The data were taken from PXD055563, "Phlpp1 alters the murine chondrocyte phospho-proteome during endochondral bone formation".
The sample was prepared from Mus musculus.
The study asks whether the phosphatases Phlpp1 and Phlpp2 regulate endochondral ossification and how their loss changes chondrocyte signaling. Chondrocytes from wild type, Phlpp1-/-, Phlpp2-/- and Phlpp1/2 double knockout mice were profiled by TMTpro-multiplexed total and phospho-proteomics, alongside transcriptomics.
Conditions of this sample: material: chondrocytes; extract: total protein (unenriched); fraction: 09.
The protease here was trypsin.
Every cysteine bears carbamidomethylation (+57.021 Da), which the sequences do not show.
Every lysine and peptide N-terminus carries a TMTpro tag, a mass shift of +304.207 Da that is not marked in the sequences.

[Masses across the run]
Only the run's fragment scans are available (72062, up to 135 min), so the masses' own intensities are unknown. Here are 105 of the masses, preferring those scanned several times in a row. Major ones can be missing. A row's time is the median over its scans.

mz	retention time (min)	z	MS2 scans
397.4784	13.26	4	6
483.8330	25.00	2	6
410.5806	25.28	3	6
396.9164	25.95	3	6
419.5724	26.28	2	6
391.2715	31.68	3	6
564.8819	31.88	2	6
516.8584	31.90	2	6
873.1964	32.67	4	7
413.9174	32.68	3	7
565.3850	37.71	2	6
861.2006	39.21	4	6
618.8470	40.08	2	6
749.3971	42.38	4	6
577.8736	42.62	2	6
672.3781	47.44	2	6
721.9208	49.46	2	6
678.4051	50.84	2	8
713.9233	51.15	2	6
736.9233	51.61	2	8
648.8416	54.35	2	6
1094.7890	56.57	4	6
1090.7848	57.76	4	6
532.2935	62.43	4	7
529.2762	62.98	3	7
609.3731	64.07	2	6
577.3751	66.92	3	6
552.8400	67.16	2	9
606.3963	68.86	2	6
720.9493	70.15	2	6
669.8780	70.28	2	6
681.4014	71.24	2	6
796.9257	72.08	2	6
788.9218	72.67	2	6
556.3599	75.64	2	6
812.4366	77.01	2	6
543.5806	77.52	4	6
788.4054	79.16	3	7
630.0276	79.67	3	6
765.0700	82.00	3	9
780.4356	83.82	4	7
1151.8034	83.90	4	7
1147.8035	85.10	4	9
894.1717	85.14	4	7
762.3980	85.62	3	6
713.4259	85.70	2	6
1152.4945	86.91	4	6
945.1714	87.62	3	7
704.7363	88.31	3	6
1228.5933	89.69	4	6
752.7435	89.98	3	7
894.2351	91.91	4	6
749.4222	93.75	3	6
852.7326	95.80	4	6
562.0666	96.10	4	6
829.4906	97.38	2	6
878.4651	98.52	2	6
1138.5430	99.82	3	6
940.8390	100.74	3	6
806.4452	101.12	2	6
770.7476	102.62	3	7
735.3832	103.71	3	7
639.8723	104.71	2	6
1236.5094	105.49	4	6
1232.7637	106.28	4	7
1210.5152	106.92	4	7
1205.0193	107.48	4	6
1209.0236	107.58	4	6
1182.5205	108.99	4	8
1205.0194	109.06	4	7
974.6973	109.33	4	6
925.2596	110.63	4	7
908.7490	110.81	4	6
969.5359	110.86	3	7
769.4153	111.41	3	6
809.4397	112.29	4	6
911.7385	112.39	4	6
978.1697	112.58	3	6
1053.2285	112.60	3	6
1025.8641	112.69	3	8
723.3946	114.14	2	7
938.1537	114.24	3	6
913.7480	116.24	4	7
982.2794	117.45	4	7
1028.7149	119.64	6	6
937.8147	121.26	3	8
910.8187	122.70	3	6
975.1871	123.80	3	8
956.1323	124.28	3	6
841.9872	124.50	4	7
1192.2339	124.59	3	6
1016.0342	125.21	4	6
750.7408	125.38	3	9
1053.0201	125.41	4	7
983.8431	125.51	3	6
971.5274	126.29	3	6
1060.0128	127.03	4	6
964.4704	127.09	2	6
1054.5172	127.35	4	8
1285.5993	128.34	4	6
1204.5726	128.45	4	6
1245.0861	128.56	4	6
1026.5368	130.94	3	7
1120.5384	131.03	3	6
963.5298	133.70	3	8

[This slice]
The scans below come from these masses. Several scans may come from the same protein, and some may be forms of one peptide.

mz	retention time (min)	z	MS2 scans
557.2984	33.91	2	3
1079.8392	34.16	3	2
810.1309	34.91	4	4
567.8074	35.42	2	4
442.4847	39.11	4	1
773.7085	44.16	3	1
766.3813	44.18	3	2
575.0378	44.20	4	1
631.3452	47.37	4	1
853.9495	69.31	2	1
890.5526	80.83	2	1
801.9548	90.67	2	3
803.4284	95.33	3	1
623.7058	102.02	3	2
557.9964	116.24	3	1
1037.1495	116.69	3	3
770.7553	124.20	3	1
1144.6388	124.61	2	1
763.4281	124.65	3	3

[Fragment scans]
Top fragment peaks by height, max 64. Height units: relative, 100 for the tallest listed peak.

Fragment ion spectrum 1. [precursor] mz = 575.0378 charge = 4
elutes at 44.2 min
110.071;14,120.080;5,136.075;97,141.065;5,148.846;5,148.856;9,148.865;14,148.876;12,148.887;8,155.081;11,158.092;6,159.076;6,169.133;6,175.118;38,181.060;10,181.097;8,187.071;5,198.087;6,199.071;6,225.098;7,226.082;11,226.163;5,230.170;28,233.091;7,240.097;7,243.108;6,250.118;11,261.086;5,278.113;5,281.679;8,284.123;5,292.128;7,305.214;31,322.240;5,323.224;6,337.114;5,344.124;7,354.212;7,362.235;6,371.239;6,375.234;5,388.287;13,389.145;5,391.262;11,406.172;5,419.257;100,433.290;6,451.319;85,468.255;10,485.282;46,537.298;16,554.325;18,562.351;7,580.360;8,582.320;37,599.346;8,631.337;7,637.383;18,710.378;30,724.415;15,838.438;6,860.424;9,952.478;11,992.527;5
Sequences that fit:
- NYQQNYQNSESGEK | very high
Protein: Y-box-binding protein 1 (Ybx1, P62960)
Ion assignments: 451.319 y1; 226.163 y1^2; 580.360 y2; 637.383 y3; 724.415 y4; 419.257 b1; 582.320 b2; 710.378 b3; 838.438 b4; 952.478 b5; 562.351 y2-H2O; 281.679 y2-H2O^2; 391.262 a1; 554.325 a2; 159.076 internal GE-CO; 187.071 internal GE; 243.108 internal QN; 250.118 internal NY-CO; 278.113 internal NY; 292.128 internal YQ; 406.172 internal QNY; 136.075 Imm-Y; 305.214 intact tag

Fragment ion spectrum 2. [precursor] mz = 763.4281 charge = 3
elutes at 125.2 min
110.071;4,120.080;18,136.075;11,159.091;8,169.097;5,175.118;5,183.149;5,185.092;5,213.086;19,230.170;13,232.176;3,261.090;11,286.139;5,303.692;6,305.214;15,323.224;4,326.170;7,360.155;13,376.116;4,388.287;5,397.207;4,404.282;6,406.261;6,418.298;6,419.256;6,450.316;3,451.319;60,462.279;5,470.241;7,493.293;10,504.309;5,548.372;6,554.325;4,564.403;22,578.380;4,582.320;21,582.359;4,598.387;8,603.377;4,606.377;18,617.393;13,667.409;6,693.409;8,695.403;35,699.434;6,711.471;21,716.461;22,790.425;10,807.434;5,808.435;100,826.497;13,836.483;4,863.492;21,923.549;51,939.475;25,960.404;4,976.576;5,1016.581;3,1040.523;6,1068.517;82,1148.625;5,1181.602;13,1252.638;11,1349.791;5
Sequences that fit:
- TSISDMELALPDFLK | very high
Protein: Cartilage-associated protein (Crtap, Q9CYD3)
Ion assignments: 451.319 y1; 564.403 y2; 711.471 y3; 826.497 y4; 923.549 y5; 462.279 y5^2; 1349.791 y9; 406.261 b1; 493.293 b2; 606.377 b3; 693.409 b4; 808.435 b5; 939.475 b6; 1068.517 b7; 1181.602 b8; 1252.638 b9; 790.425 b5-H2O; 578.380 a3; 1040.523 a7; 185.092 internal PD-CO; 213.086 internal PD; 261.090 internal ME; 326.170 internal LPD; 360.155 internal PDF; 376.116 internal DME; 397.207 internal ALPD; 120.080 Imm-F; 305.214 intact tag

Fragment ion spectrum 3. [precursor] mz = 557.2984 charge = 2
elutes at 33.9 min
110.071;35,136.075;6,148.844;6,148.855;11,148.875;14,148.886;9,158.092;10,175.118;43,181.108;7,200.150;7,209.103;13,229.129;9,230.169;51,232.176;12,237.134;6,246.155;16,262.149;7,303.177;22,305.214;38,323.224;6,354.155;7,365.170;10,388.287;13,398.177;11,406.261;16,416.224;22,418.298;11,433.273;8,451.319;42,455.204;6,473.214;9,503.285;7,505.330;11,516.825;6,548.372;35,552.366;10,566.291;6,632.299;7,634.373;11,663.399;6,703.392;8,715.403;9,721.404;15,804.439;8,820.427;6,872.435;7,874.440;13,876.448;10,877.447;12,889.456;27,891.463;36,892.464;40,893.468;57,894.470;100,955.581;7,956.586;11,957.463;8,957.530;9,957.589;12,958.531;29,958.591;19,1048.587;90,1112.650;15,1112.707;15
Sequences that fit:
- LSESM(ox)AR | high
Protein: DNA replication licensing factor MCM6 (Mcm6, P97311)
Ion assignments: 175.118 y1; 246.155 y2; 418.298 b1; 505.330 b2; 634.373 b3; 721.404 b4; 158.092 y1-NH3; 229.129 y2-NH3; 416.224 y4-CH4SO; 632.299 y6-CH4SO; 703.392 b4-H2O; 804.439 b5-CH4SO; 305.214 intact tag

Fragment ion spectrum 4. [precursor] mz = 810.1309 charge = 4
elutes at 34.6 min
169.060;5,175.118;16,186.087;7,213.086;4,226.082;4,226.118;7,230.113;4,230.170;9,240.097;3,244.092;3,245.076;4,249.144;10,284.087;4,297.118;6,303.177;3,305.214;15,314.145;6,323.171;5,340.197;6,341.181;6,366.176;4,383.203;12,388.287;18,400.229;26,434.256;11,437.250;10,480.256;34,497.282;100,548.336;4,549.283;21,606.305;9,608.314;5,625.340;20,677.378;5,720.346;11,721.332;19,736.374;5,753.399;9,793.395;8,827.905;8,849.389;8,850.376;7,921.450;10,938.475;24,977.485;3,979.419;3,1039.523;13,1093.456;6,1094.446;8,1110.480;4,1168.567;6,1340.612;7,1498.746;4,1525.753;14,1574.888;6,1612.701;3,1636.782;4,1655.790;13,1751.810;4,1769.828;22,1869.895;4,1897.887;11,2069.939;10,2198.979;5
Sequences that fit:
- EDGNEEDKEN(deam)QGDETQGQQPPQR | moderate
- EDGN(deam)EEDKENQGDETQGQQPPQR | very low
Too few site-determining ions to place the modification firmly.
Protein: Y-box-binding protein 1 (Ybx1, P62960)
Ion assignments under the best match: 175.118 y1; 303.177 y2; 400.229 y3; 497.282 y4; 249.144 y4^2; 625.340 y5; 753.399 y6; 938.475 y8; 1039.523 y9; 1168.567 y10; 1340.612 y12; 434.256 b1; 549.283 b2; 606.305 b3; 720.346 b4; 849.389 b5; 1093.456 b7; 1525.753 b8; 827.905 b9^2; 1769.828 b10; 1897.887 b11; 2069.939 b13; 2198.979 b14; 383.203 y3-NH3; 480.256 y4-NH3; 608.314 y5-NH3; 736.374 y6-NH3; 793.395 y7-NH3; 921.450 y8-NH3; 1636.782 b9-H2O; 1751.810 b10-H2O; 1869.895 a11; 186.087 internal QG; 226.082 internal NE-H2O; 226.118 internal QP; 230.113 internal TQ; 244.092 internal NE; 245.076 internal ED; 314.145 internal QGQ; 323.171 internal QPP; 548.336 internal DK; 677.378 internal EDK; 305.214 intact tag

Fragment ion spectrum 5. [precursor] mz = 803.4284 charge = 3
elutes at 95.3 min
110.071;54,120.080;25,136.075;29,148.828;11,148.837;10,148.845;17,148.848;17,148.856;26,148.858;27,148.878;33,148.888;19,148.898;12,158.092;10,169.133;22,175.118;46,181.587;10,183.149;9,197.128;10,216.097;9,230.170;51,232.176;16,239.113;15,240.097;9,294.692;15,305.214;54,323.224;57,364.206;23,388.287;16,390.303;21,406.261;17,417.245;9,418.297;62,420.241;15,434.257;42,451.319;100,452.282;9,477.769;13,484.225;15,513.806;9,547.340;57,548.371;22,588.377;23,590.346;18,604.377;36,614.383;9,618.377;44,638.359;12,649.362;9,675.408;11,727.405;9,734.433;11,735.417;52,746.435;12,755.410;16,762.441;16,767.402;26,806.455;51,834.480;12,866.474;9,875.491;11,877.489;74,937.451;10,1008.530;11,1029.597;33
Sequences that fit:
- LWMAAMQQDPVASSHK | very high
Protein: Glutathione S-transferase omega-1 (Gsto1, O09131)
Ion assignments: 451.319 y1; 588.377 y2; 294.692 y2^2; 675.408 y3; 762.441 y4; 417.245 y5^2; 1029.597 y7; 418.297 b1; 604.377 b2; 735.417 b3; 806.455 b4; 877.489 b5; 1008.530 b6; 390.303 a1; 110.071 Imm-H; 305.214 intact tag

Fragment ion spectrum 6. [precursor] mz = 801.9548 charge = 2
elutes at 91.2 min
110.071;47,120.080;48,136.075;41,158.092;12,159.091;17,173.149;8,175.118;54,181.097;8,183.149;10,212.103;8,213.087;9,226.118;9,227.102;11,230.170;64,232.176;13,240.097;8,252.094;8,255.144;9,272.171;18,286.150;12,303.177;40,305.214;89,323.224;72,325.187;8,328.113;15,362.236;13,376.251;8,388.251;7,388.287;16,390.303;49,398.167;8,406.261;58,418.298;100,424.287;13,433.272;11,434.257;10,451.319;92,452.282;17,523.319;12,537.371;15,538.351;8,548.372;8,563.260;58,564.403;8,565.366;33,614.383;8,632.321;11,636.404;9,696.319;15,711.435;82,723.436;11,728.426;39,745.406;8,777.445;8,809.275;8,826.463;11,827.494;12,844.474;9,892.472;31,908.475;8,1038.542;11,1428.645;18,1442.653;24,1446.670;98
Sequences that fit:
- LFPDDPYK | very high
Protein: Glutathione S-transferase omega-1 (Gsto1, O09131)
Ion assignments: 451.319 y1; 614.383 y2; 711.435 y3; 826.463 y4; 1038.542 y6; 418.298 b1; 565.366 b2; 777.445 b4; 892.472 b5; 390.303 a1; 537.371 a2; 328.113 internal PDD; 120.080 Imm-F; 136.075 Imm-Y; 305.214 intact tag

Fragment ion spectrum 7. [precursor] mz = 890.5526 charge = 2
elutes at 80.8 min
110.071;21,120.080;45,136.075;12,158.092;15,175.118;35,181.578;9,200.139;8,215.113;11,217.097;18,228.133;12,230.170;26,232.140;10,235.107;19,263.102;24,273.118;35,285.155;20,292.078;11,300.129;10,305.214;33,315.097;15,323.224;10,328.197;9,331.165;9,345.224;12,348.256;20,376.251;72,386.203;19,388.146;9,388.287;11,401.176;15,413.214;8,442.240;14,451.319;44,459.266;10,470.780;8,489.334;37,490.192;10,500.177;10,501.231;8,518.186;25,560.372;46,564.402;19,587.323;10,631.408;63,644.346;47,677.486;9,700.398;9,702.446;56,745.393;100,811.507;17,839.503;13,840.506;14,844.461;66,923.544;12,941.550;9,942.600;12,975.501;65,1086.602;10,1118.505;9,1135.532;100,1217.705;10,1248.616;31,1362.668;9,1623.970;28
Sequences that fit:
- AIAAAHTYLLK | very high
Protein: Cartilage-associated protein (Crtap, Q9CYD3)
Ion assignments: 451.319 y1; 564.402 y2; 677.486 y3; 376.251 b1; 489.334 b2; 560.372 b3; 631.408 b4; 702.446 b5; 839.503 b6; 470.780 b7^2; 348.256 a1; 811.507 a6; 110.071 Imm-H; 136.075 Imm-Y; 305.214 intact tag; 840.506 b6 13C

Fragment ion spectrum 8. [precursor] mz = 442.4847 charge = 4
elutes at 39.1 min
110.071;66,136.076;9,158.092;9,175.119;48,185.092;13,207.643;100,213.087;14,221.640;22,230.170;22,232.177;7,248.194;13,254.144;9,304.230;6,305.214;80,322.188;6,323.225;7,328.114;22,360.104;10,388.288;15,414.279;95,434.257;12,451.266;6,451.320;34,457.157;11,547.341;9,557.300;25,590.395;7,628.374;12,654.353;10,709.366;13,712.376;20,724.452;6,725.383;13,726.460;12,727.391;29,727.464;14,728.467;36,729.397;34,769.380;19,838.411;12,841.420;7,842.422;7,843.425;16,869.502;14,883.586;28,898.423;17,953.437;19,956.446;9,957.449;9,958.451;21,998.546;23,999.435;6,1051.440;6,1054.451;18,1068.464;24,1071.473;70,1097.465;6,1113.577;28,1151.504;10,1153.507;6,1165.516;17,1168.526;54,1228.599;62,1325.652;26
Sequences that fit:
- HPDDEMMKR | very high
Protein: Cartilage-associated protein (Crtap, Q9CYD3)
Ion assignments: 175.119 y1; 869.502 y4; 998.546 y5; 1113.577 y6; 1228.599 y7; 1325.652 y8; 221.640 b1^2; 654.353 b3; 769.380 b4; 898.423 b5; 158.092 y1-NH3; 590.395 y2-NH3; 414.279 a1; 328.114 internal PDD; 360.104 internal DDE; 457.157 internal PDDE; 110.071 Imm-H; 305.214 intact tag

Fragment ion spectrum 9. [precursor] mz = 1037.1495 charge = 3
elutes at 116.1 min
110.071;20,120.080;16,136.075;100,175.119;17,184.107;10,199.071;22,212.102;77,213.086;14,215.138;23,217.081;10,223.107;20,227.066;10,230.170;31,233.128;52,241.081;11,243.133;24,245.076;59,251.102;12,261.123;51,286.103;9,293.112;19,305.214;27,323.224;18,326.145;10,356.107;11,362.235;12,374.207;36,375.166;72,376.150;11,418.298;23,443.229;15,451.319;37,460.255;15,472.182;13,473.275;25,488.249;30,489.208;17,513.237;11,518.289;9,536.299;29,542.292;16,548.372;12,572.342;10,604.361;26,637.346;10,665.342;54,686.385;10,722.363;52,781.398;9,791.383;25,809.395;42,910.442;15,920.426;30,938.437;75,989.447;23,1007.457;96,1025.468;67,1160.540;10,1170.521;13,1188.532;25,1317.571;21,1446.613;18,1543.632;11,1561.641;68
Sequences that fit:
- GSSEGSESYEEDPYLVVNPNYLLED | high
Protein: DNA replication licensing factor MCM6 (Mcm6, P97311)
Ion assignments: 362.235 b1; 536.299 b3; 665.342 b4; 722.363 b5; 809.395 b6; 938.437 b7; 1025.468 b8; 1188.532 b9; 1317.571 b10; 1446.613 b11; 1561.641 b12; 245.076 y2-H2O; 518.289 b3-H2O; 791.383 b6-H2O; 920.426 b7-H2O; 1007.457 b8-H2O; 1170.521 b9-H2O; 1543.632 b12-H2O; 637.346 a4; 781.398 a6; 910.442 a7; 1160.540 a9; 184.107 internal NP-CO; 199.071 internal SE-H2O; 212.102 internal NP; 213.086 internal DP; 215.138 internal LE-CO; 217.081 internal SE; 223.107 internal SY-CO; 233.128 internal PY-CO; 243.133 internal LE; 251.102 internal SY; 261.123 internal PY; 293.112 internal YE; 326.145 internal NPN; 374.207 internal PYL; 375.166 internal PNY; 376.150 internal DPY; 473.275 internal PYLV; 488.249 internal PNYL; 489.208 internal NPNY; 572.342 internal PYLVV; 686.385 internal PYLVVN; 136.075 Imm-Y; 305.214 intact tag

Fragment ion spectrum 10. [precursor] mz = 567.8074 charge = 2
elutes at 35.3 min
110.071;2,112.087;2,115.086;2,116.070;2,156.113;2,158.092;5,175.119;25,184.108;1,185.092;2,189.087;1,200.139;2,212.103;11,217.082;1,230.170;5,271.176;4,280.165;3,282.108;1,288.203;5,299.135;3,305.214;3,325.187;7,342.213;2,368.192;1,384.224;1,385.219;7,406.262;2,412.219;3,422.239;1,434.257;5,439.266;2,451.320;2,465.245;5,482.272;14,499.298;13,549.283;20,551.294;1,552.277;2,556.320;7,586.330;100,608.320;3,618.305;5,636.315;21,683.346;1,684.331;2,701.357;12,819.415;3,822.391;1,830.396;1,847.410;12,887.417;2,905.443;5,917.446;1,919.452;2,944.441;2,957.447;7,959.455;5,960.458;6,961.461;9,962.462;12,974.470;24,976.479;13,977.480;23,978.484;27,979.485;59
Sequences that fit:
- EDSPNLR | very high
Protein: Glutathione S-transferase omega-1 (Gsto1, O09131)
Ion assignments: 175.119 y1; 288.203 y2; 499.298 y4; 586.330 y5; 701.357 y6; 434.257 b1; 549.283 b2; 636.315 b3; 847.410 b5; 158.092 y1-NH3; 271.176 y2-NH3; 385.219 y3-NH3; 482.272 y4-NH3; 683.346 y6-H2O; 684.331 y6-NH3; 618.305 b3-H2O; 406.262 a1; 608.320 a3; 819.415 a5; 184.108 internal PN-CO; 185.092 internal SP; 212.103 internal PN; 299.135 internal SPN; 325.187 internal PNL; 412.219 internal SPNL; 112.087 Imm-R-NH3; 305.214 intact tag

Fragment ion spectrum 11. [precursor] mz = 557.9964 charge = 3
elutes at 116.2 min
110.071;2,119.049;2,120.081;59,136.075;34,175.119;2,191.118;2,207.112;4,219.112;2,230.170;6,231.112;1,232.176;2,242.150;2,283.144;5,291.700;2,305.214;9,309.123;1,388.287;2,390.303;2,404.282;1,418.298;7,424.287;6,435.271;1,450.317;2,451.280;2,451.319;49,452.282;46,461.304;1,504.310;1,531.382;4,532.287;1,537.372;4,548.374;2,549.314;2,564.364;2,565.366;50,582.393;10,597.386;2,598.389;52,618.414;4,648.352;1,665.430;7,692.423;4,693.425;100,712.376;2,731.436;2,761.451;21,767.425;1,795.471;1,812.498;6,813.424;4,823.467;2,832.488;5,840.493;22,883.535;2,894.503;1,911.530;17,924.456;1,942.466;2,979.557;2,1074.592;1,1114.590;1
Sequences that fit:
- FLQFAYFK | very high
Protein: Cartilage-associated protein (Crtap, Q9CYD3)
Ion assignments: 451.319 y1; 598.389 y2; 761.451 y3; 832.488 y4; 979.557 y5; 452.282 b1; 565.366 b2; 693.425 b3; 840.493 b4; 911.530 b5; 1074.592 b6; 823.467 b4-NH3; 894.503 b5-NH3; 424.287 a1; 537.372 a2; 665.430 a3; 812.498 a4; 883.535 a5; 191.118 internal FA-CO; 219.112 internal FA; 242.150 internal LQ; 120.081 Imm-F; 136.075 Imm-Y; 305.214 intact tag

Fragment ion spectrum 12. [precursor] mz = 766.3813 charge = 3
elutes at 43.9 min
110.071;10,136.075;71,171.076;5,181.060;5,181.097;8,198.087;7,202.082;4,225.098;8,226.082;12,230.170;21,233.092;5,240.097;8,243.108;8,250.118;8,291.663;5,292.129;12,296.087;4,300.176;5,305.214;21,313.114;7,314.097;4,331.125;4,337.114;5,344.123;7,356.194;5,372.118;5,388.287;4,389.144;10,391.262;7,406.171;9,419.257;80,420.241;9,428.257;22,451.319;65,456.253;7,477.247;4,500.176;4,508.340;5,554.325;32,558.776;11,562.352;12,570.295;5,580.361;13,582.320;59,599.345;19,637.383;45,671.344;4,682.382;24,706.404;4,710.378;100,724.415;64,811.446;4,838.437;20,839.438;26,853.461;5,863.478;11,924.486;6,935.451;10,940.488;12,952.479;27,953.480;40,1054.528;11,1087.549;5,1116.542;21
Same neutral mass as scan 1, at another charge and at about the same time. Shared peaks include scan 1's b2, b3, b4, b5, y1, y2, y3 and y4.
Sequences that fit:
- NYQQNYQNSESGEK | very high
Protein: Y-box-binding protein 1 (Ybx1, P62960)
Ion assignments: 451.319 y1; 580.361 y2; 637.383 y3; 724.415 y4; 853.461 y5; 940.488 y6; 1054.528 y7; 419.257 b1; 582.320 b2; 710.378 b3; 838.437 b4; 952.479 b5; 562.352 y2-H2O; 706.404 y4-H2O; 935.451 b5-NH3; 391.262 a1; 554.325 a2; 682.382 a3; 924.486 a5; 202.082 internal NS; 243.108 internal QN; 292.129 internal YQ; 313.114 internal NSE-H2O; 331.125 internal NSE; 406.171 internal QNY; 136.075 Imm-Y; 305.214 intact tag

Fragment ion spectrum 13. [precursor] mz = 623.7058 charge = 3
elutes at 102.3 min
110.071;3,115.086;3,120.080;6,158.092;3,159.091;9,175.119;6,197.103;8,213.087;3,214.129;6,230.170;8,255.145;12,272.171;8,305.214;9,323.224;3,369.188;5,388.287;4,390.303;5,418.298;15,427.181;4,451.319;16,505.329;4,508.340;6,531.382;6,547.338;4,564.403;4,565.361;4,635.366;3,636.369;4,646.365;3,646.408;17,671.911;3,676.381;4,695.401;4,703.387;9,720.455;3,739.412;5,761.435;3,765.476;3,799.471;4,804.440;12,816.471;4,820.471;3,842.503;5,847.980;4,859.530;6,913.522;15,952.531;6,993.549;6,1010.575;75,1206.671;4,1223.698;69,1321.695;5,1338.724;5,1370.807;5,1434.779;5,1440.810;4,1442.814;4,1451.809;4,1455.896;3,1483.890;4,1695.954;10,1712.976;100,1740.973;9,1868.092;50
Sequences that fit:
- ILN(deam)GRPPLGFLNPR | very high
Protein: Tripeptidyl-peptidase 1 (Tpp1, O89023)
Ion assignments: 175.119 y1; 272.171 y2; 646.365 y5; 703.387 y6; 816.471 y7; 913.522 y8; 1010.575 y9; 1223.698 y11; 1338.724 y12; 1451.809 y13; 418.298 b1; 531.382 b2; 646.408 b3; 859.530 b5; 1370.807 b10; 1483.890 b11; 799.471 b12^2; 158.092 y1-NH3; 255.145 y2-NH3; 369.188 y3-NH3; 993.549 y9-NH3; 1206.671 y11-NH3; 1321.695 y12-NH3; 1434.779 y13-NH3; 842.503 b5-NH3; 390.303 a1; 1455.896 a11; 214.129 internal GR; 120.080 Imm-F; 305.214 intact tag

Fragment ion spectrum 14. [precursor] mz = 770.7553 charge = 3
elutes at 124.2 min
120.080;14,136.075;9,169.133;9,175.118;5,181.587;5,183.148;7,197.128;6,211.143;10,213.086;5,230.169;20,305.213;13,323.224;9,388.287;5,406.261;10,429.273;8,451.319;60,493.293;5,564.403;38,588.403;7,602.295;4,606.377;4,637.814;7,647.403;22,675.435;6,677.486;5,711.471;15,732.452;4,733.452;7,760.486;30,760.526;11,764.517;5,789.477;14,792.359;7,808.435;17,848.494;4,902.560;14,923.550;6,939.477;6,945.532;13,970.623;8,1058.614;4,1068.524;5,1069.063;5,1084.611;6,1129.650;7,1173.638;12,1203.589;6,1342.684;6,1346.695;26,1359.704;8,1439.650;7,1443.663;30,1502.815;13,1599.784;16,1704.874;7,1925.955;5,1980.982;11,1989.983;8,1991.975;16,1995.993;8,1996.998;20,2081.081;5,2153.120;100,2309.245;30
Sequences that fit: no confident match

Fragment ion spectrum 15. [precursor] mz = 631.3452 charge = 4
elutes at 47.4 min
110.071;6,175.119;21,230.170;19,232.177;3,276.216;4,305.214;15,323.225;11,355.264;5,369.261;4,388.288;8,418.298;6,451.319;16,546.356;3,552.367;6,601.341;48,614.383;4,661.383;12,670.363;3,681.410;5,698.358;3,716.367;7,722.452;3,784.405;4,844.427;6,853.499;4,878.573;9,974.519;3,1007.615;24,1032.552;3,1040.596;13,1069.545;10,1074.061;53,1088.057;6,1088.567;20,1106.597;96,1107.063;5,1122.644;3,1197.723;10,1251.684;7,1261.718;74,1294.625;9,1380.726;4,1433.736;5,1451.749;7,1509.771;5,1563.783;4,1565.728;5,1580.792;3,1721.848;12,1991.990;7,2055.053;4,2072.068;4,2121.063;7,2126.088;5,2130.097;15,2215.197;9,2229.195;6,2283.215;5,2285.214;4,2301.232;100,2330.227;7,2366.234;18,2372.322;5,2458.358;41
Sequences that fit:
- KM(ox)EEEEDESALKR | high
Protein: DNA replication licensing factor MCM6 (Mcm6, P97311)
Ion assignments: 175.119 y1; 878.573 y5; 1007.615 y6; 1122.644 y7; 1251.684 y8; 1380.726 y9; 1509.771 y10; 369.261 b1^2; 1721.848 y12-CH4SO; 1451.749 b7-CH4SO; 1580.792 b8-CH4SO; 2330.227 b12-H2O; 305.214 intact tag

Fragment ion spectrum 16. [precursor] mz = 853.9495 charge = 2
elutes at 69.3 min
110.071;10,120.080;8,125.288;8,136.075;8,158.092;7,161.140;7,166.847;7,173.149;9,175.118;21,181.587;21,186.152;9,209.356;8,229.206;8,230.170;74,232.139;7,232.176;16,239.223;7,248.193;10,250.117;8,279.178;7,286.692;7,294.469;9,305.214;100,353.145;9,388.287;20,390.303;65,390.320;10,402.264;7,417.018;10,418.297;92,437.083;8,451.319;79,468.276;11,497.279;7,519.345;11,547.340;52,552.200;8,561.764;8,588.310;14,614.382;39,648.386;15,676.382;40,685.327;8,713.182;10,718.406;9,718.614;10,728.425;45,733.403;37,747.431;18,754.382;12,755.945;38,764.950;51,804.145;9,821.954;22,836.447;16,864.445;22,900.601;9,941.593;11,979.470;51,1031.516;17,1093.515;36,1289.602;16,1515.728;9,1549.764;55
Sequences that fit:
- LEEGMDNYK | very high
Protein: Glutathione S-transferase omega-1 (Gsto1, O09131)
Ion assignments: 451.319 y1; 614.382 y2; 728.425 y3; 1031.516 y6; 1289.602 y8; 418.297 b1; 547.340 b2; 676.382 b3; 733.403 b4; 864.445 b5; 979.470 b6; 1093.515 b7; 390.303 a1; 519.345 a2; 648.386 a3; 836.447 a5; 136.075 Imm-Y; 305.214 intact tag

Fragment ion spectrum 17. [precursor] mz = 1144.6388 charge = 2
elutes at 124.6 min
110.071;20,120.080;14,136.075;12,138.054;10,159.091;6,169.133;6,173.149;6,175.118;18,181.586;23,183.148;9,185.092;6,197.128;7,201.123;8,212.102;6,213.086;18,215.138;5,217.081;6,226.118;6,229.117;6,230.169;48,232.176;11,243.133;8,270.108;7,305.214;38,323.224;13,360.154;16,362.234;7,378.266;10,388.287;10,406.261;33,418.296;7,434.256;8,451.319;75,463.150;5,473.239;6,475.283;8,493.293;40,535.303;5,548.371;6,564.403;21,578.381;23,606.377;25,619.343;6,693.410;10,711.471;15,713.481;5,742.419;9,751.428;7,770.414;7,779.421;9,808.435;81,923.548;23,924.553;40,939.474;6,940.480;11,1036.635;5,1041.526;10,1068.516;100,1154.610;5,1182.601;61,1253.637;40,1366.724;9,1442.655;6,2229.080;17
Same neutral mass as scan 2, at another charge. Recurring here: scan 2's b4, b5, b6, b7, y1, y2, y3 and y5.
Sequences that fit:
- TSISDMELALPDFLK | very high
Protein: Cartilage-associated protein (Crtap, Q9CYD3)
Ion assignments: 451.319 y1; 564.403 y2; 711.471 y3; 923.548 y5; 1036.635 y6; 406.261 b1; 493.293 b2; 606.377 b3; 693.410 b4; 808.435 b5; 939.474 b6; 1068.516 b7; 475.283 b2-H2O; 378.266 a1; 578.381 a3; 185.092 internal PD-CO; 201.123 internal SI; 213.086 internal PD; 215.138 internal EL-CO; 243.133 internal EL; 360.154 internal PDF; 463.150 internal SDME; 473.239 internal LPDF; 120.080 Imm-F; 305.214 intact tag

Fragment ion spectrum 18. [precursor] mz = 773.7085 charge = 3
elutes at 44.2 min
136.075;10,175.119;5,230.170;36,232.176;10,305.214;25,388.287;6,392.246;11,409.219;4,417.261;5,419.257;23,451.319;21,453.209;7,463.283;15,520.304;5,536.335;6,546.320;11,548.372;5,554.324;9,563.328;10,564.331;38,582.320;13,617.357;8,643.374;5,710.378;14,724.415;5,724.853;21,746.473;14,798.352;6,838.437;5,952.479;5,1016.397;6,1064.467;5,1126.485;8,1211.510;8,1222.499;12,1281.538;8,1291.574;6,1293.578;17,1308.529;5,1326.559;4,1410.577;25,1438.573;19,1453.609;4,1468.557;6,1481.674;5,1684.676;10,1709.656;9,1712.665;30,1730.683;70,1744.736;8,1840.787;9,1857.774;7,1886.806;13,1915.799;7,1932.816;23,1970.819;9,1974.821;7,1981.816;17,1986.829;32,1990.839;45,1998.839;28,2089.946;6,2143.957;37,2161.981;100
Sequences that fit:
- NYQQNYQNSESGEK with a sodium ion in place of a proton (+21.982 Da) (unlocalised) | low
Protein: Y-box-binding protein 1 (Ybx1, P62960), if the peptide is right
Ion assignments: 451.319 y1; 724.415 y4; 1481.674 y10; 419.257 b1; 582.320 b2; 710.378 b3; 838.437 b4; 952.479 b5; 554.324 a2; 136.075 Imm-Y; 305.214 intact tag

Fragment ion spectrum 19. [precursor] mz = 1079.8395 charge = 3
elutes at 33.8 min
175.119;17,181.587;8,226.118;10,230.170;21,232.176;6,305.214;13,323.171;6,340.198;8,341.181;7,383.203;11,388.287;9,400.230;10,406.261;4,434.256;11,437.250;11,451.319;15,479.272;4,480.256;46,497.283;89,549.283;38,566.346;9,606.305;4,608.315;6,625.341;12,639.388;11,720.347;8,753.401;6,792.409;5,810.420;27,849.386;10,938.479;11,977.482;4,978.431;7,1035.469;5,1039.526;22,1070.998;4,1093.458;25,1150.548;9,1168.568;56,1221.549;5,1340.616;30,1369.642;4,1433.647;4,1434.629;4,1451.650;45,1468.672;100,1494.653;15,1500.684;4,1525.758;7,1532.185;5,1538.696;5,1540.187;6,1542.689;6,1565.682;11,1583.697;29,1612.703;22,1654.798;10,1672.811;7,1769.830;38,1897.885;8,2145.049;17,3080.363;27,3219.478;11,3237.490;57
Sequences that fit:
- EDGNEEDKEN(deam)QGDETQGQQPPQR | very high
Protein: Y-box-binding protein 1 (Ybx1, P62960)
Ion assignments: 175.119 y1; 400.230 y3; 497.283 y4; 625.341 y5; 753.401 y6; 810.420 y7; 938.479 y8; 1039.526 y9; 1168.568 y10; 1340.616 y12; 1468.672 y13; 1583.697 y14; 2145.049 y16; 434.256 b1; 549.283 b2; 606.305 b3; 720.347 b4; 849.386 b5; 978.431 b6; 1093.458 b7; 1525.758 b8; 1654.798 b9; 1769.830 b10; 1897.885 b11; 1035.469 b13^2; 1532.185 b22^2; 383.203 y3-NH3; 479.272 y4-H2O; 480.256 y4-NH3; 608.315 y5-NH3; 1150.548 y10-H2O; 1451.650 y13-NH3; 1565.682 y14-H2O; 406.261 a1; 3237.490 parent; 226.118 internal QP; 323.171 internal QPP; 792.409 internal DKEN(deam); 305.214 intact tag

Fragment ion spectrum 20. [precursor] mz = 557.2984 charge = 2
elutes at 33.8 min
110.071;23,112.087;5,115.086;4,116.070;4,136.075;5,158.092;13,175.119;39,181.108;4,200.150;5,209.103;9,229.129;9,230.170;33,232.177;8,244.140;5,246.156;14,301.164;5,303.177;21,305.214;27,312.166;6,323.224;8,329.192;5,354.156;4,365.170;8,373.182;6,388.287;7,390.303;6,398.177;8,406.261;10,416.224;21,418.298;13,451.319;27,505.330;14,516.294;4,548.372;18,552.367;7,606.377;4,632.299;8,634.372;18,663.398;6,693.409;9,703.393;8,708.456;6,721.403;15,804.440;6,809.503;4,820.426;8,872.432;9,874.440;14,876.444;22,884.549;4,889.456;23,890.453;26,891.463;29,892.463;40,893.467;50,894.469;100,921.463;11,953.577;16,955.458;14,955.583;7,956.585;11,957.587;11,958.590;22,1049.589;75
The same precursor as scan 3 and at about the same time. The peaks in common include that scan's b1, b2, b3, b4, y1 and y2.
Sequences that fit:
- LSESM(ox)AR | very high
Protein: DNA replication licensing factor MCM6 (Mcm6, P97311)
Ion assignments: 175.119 y1; 246.156 y2; 418.298 b1; 505.330 b2; 634.372 b3; 721.403 b4; 158.092 y1-NH3; 229.129 y2-NH3; 329.192 y3-CH4SO; 416.224 y4-CH4SO; 632.299 y6-CH4SO; 703.393 b4-H2O; 804.440 b5-CH4SO; 921.463 b6-H2O; 390.303 a1; 606.377 a3; 693.409 a4; 112.087 Imm-R-NH3; 305.214 intact tag

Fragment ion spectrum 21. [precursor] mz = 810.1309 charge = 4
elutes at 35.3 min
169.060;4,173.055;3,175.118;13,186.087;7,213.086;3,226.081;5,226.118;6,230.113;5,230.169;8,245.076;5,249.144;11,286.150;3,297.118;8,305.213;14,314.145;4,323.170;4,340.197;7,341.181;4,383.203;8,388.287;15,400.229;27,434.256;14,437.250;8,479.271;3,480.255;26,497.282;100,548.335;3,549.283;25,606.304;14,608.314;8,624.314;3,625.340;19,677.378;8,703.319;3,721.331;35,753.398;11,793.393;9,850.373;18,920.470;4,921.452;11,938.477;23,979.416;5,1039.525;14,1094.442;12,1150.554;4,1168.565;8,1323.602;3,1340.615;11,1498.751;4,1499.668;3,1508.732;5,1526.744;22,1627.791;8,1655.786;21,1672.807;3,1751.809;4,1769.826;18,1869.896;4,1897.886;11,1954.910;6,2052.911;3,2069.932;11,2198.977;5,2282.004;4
Same neutral mass as scan 19, at another charge. A modification may sit on another residue here, which would move the fragments between the two sites. Shared peaks include scan 19's y3, y4, y5, y6, y8, y9, y10 and y12.
Sequences that fit:
- EDGN(deam)EEDKENQGDETQGQQPPQR | very high
Protein: Y-box-binding protein 1 (Ybx1, P62960)
Ion assignments: 175.118 y1; 400.229 y3; 497.282 y4; 249.144 y4^2; 625.340 y5; 753.398 y6; 938.477 y8; 1039.525 y9; 1168.565 y10; 1340.615 y12; 434.256 b1; 549.283 b2; 606.304 b3; 721.331 b4; 850.373 b5; 979.416 b6; 1094.442 b7; 1526.744 b8; 1655.786 b9; 1769.826 b10; 1897.886 b11; 1954.910 b12; 2069.932 b13; 2198.977 b14; 286.150 y2-NH3; 383.203 y3-NH3; 479.271 y4-H2O; 480.255 y4-NH3; 608.314 y5-NH3; 793.393 y7-NH3; 921.452 y8-NH3; 1150.554 y10-H2O; 703.319 b4-H2O; 1508.732 b8-H2O; 1751.809 b10-H2O; 2052.911 b13-NH3; 2282.004 b15-H2O; 1498.751 a8; 1627.791 a9; 1869.896 a11; 173.055 internal DG; 186.087 internal QG; 226.118 internal QP; 230.113 internal TQ; 245.076 internal N(deam)E; 314.145 internal QGQ; 323.170 internal QPP; 548.335 internal DK; 677.378 internal EDK; 305.213 intact tag

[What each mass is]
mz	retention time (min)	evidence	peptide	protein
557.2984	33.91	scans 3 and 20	LSESM(ox)AR	Mcm6
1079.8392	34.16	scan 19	EDGNEEDKEN(deam)QGDETQGQQPPQR	Ybx1
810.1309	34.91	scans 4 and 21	EDGN(deam)EEDKENQGDETQGQQPPQR	Ybx1
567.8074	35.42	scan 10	EDSPNLR	Gsto1
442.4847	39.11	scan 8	HPDDEMMKR	Crtap
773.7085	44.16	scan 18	NYQQNYQNSESGEK, carrying a sodium ion in place of a proton (+21.982 Da) at an undetermined site (only a guess)	Ybx1, if the peptide is right
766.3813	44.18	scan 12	NYQQNYQNSESGEK	Ybx1
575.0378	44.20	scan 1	NYQQNYQNSESGEK	Ybx1
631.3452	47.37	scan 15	KM(ox)EEEEDESALKR	Mcm6
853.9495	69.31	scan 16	LEEGMDNYK	Gsto1
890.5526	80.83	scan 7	AIAAAHTYLLK	Crtap
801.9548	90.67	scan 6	LFPDDPYK	Gsto1
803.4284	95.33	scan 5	LWMAAMQQDPVASSHK	Gsto1
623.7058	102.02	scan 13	ILN(deam)GRPPLGFLNPR	Tpp1
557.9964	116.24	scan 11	FLQFAYFK	Crtap
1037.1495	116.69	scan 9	GSSEGSESYEEDPYLVVNPNYLLED	Mcm6
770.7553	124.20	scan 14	unassigned	-
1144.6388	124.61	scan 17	TSISDMELALPDFLK	Crtap
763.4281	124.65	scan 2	TSISDMELALPDFLK	Crtap

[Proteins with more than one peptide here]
- Scans 1, 4, 12, 19 and 21: 2 peptides of Y-box-binding protein 1 (Ybx1, P62960). These scans cover residues 155-168 and 255-277 of its 322 residues. Scan 18 may belong here too.
- Scans 2, 7, 8, 11 and 17: 4 peptides of Cartilage-associated protein (Crtap, Q9CYD3). These scans cover residues 149-156, 163-182 and 223-237 of its 400 residues.
- Scans 3, 9, 15 and 20: 3 peptides of DNA replication licensing factor MCM6 (Mcm6, P97311). These scans cover residues 627-633, 733-745 and 797-821 of its 821 residues.
- Scans 5, 6, 10 and 16: 4 peptides of Glutathione S-transferase omega-1 (Gsto1, O09131). These scans cover residues 102-109, 137-143, 153-161 and 200-215 of its 240 residues.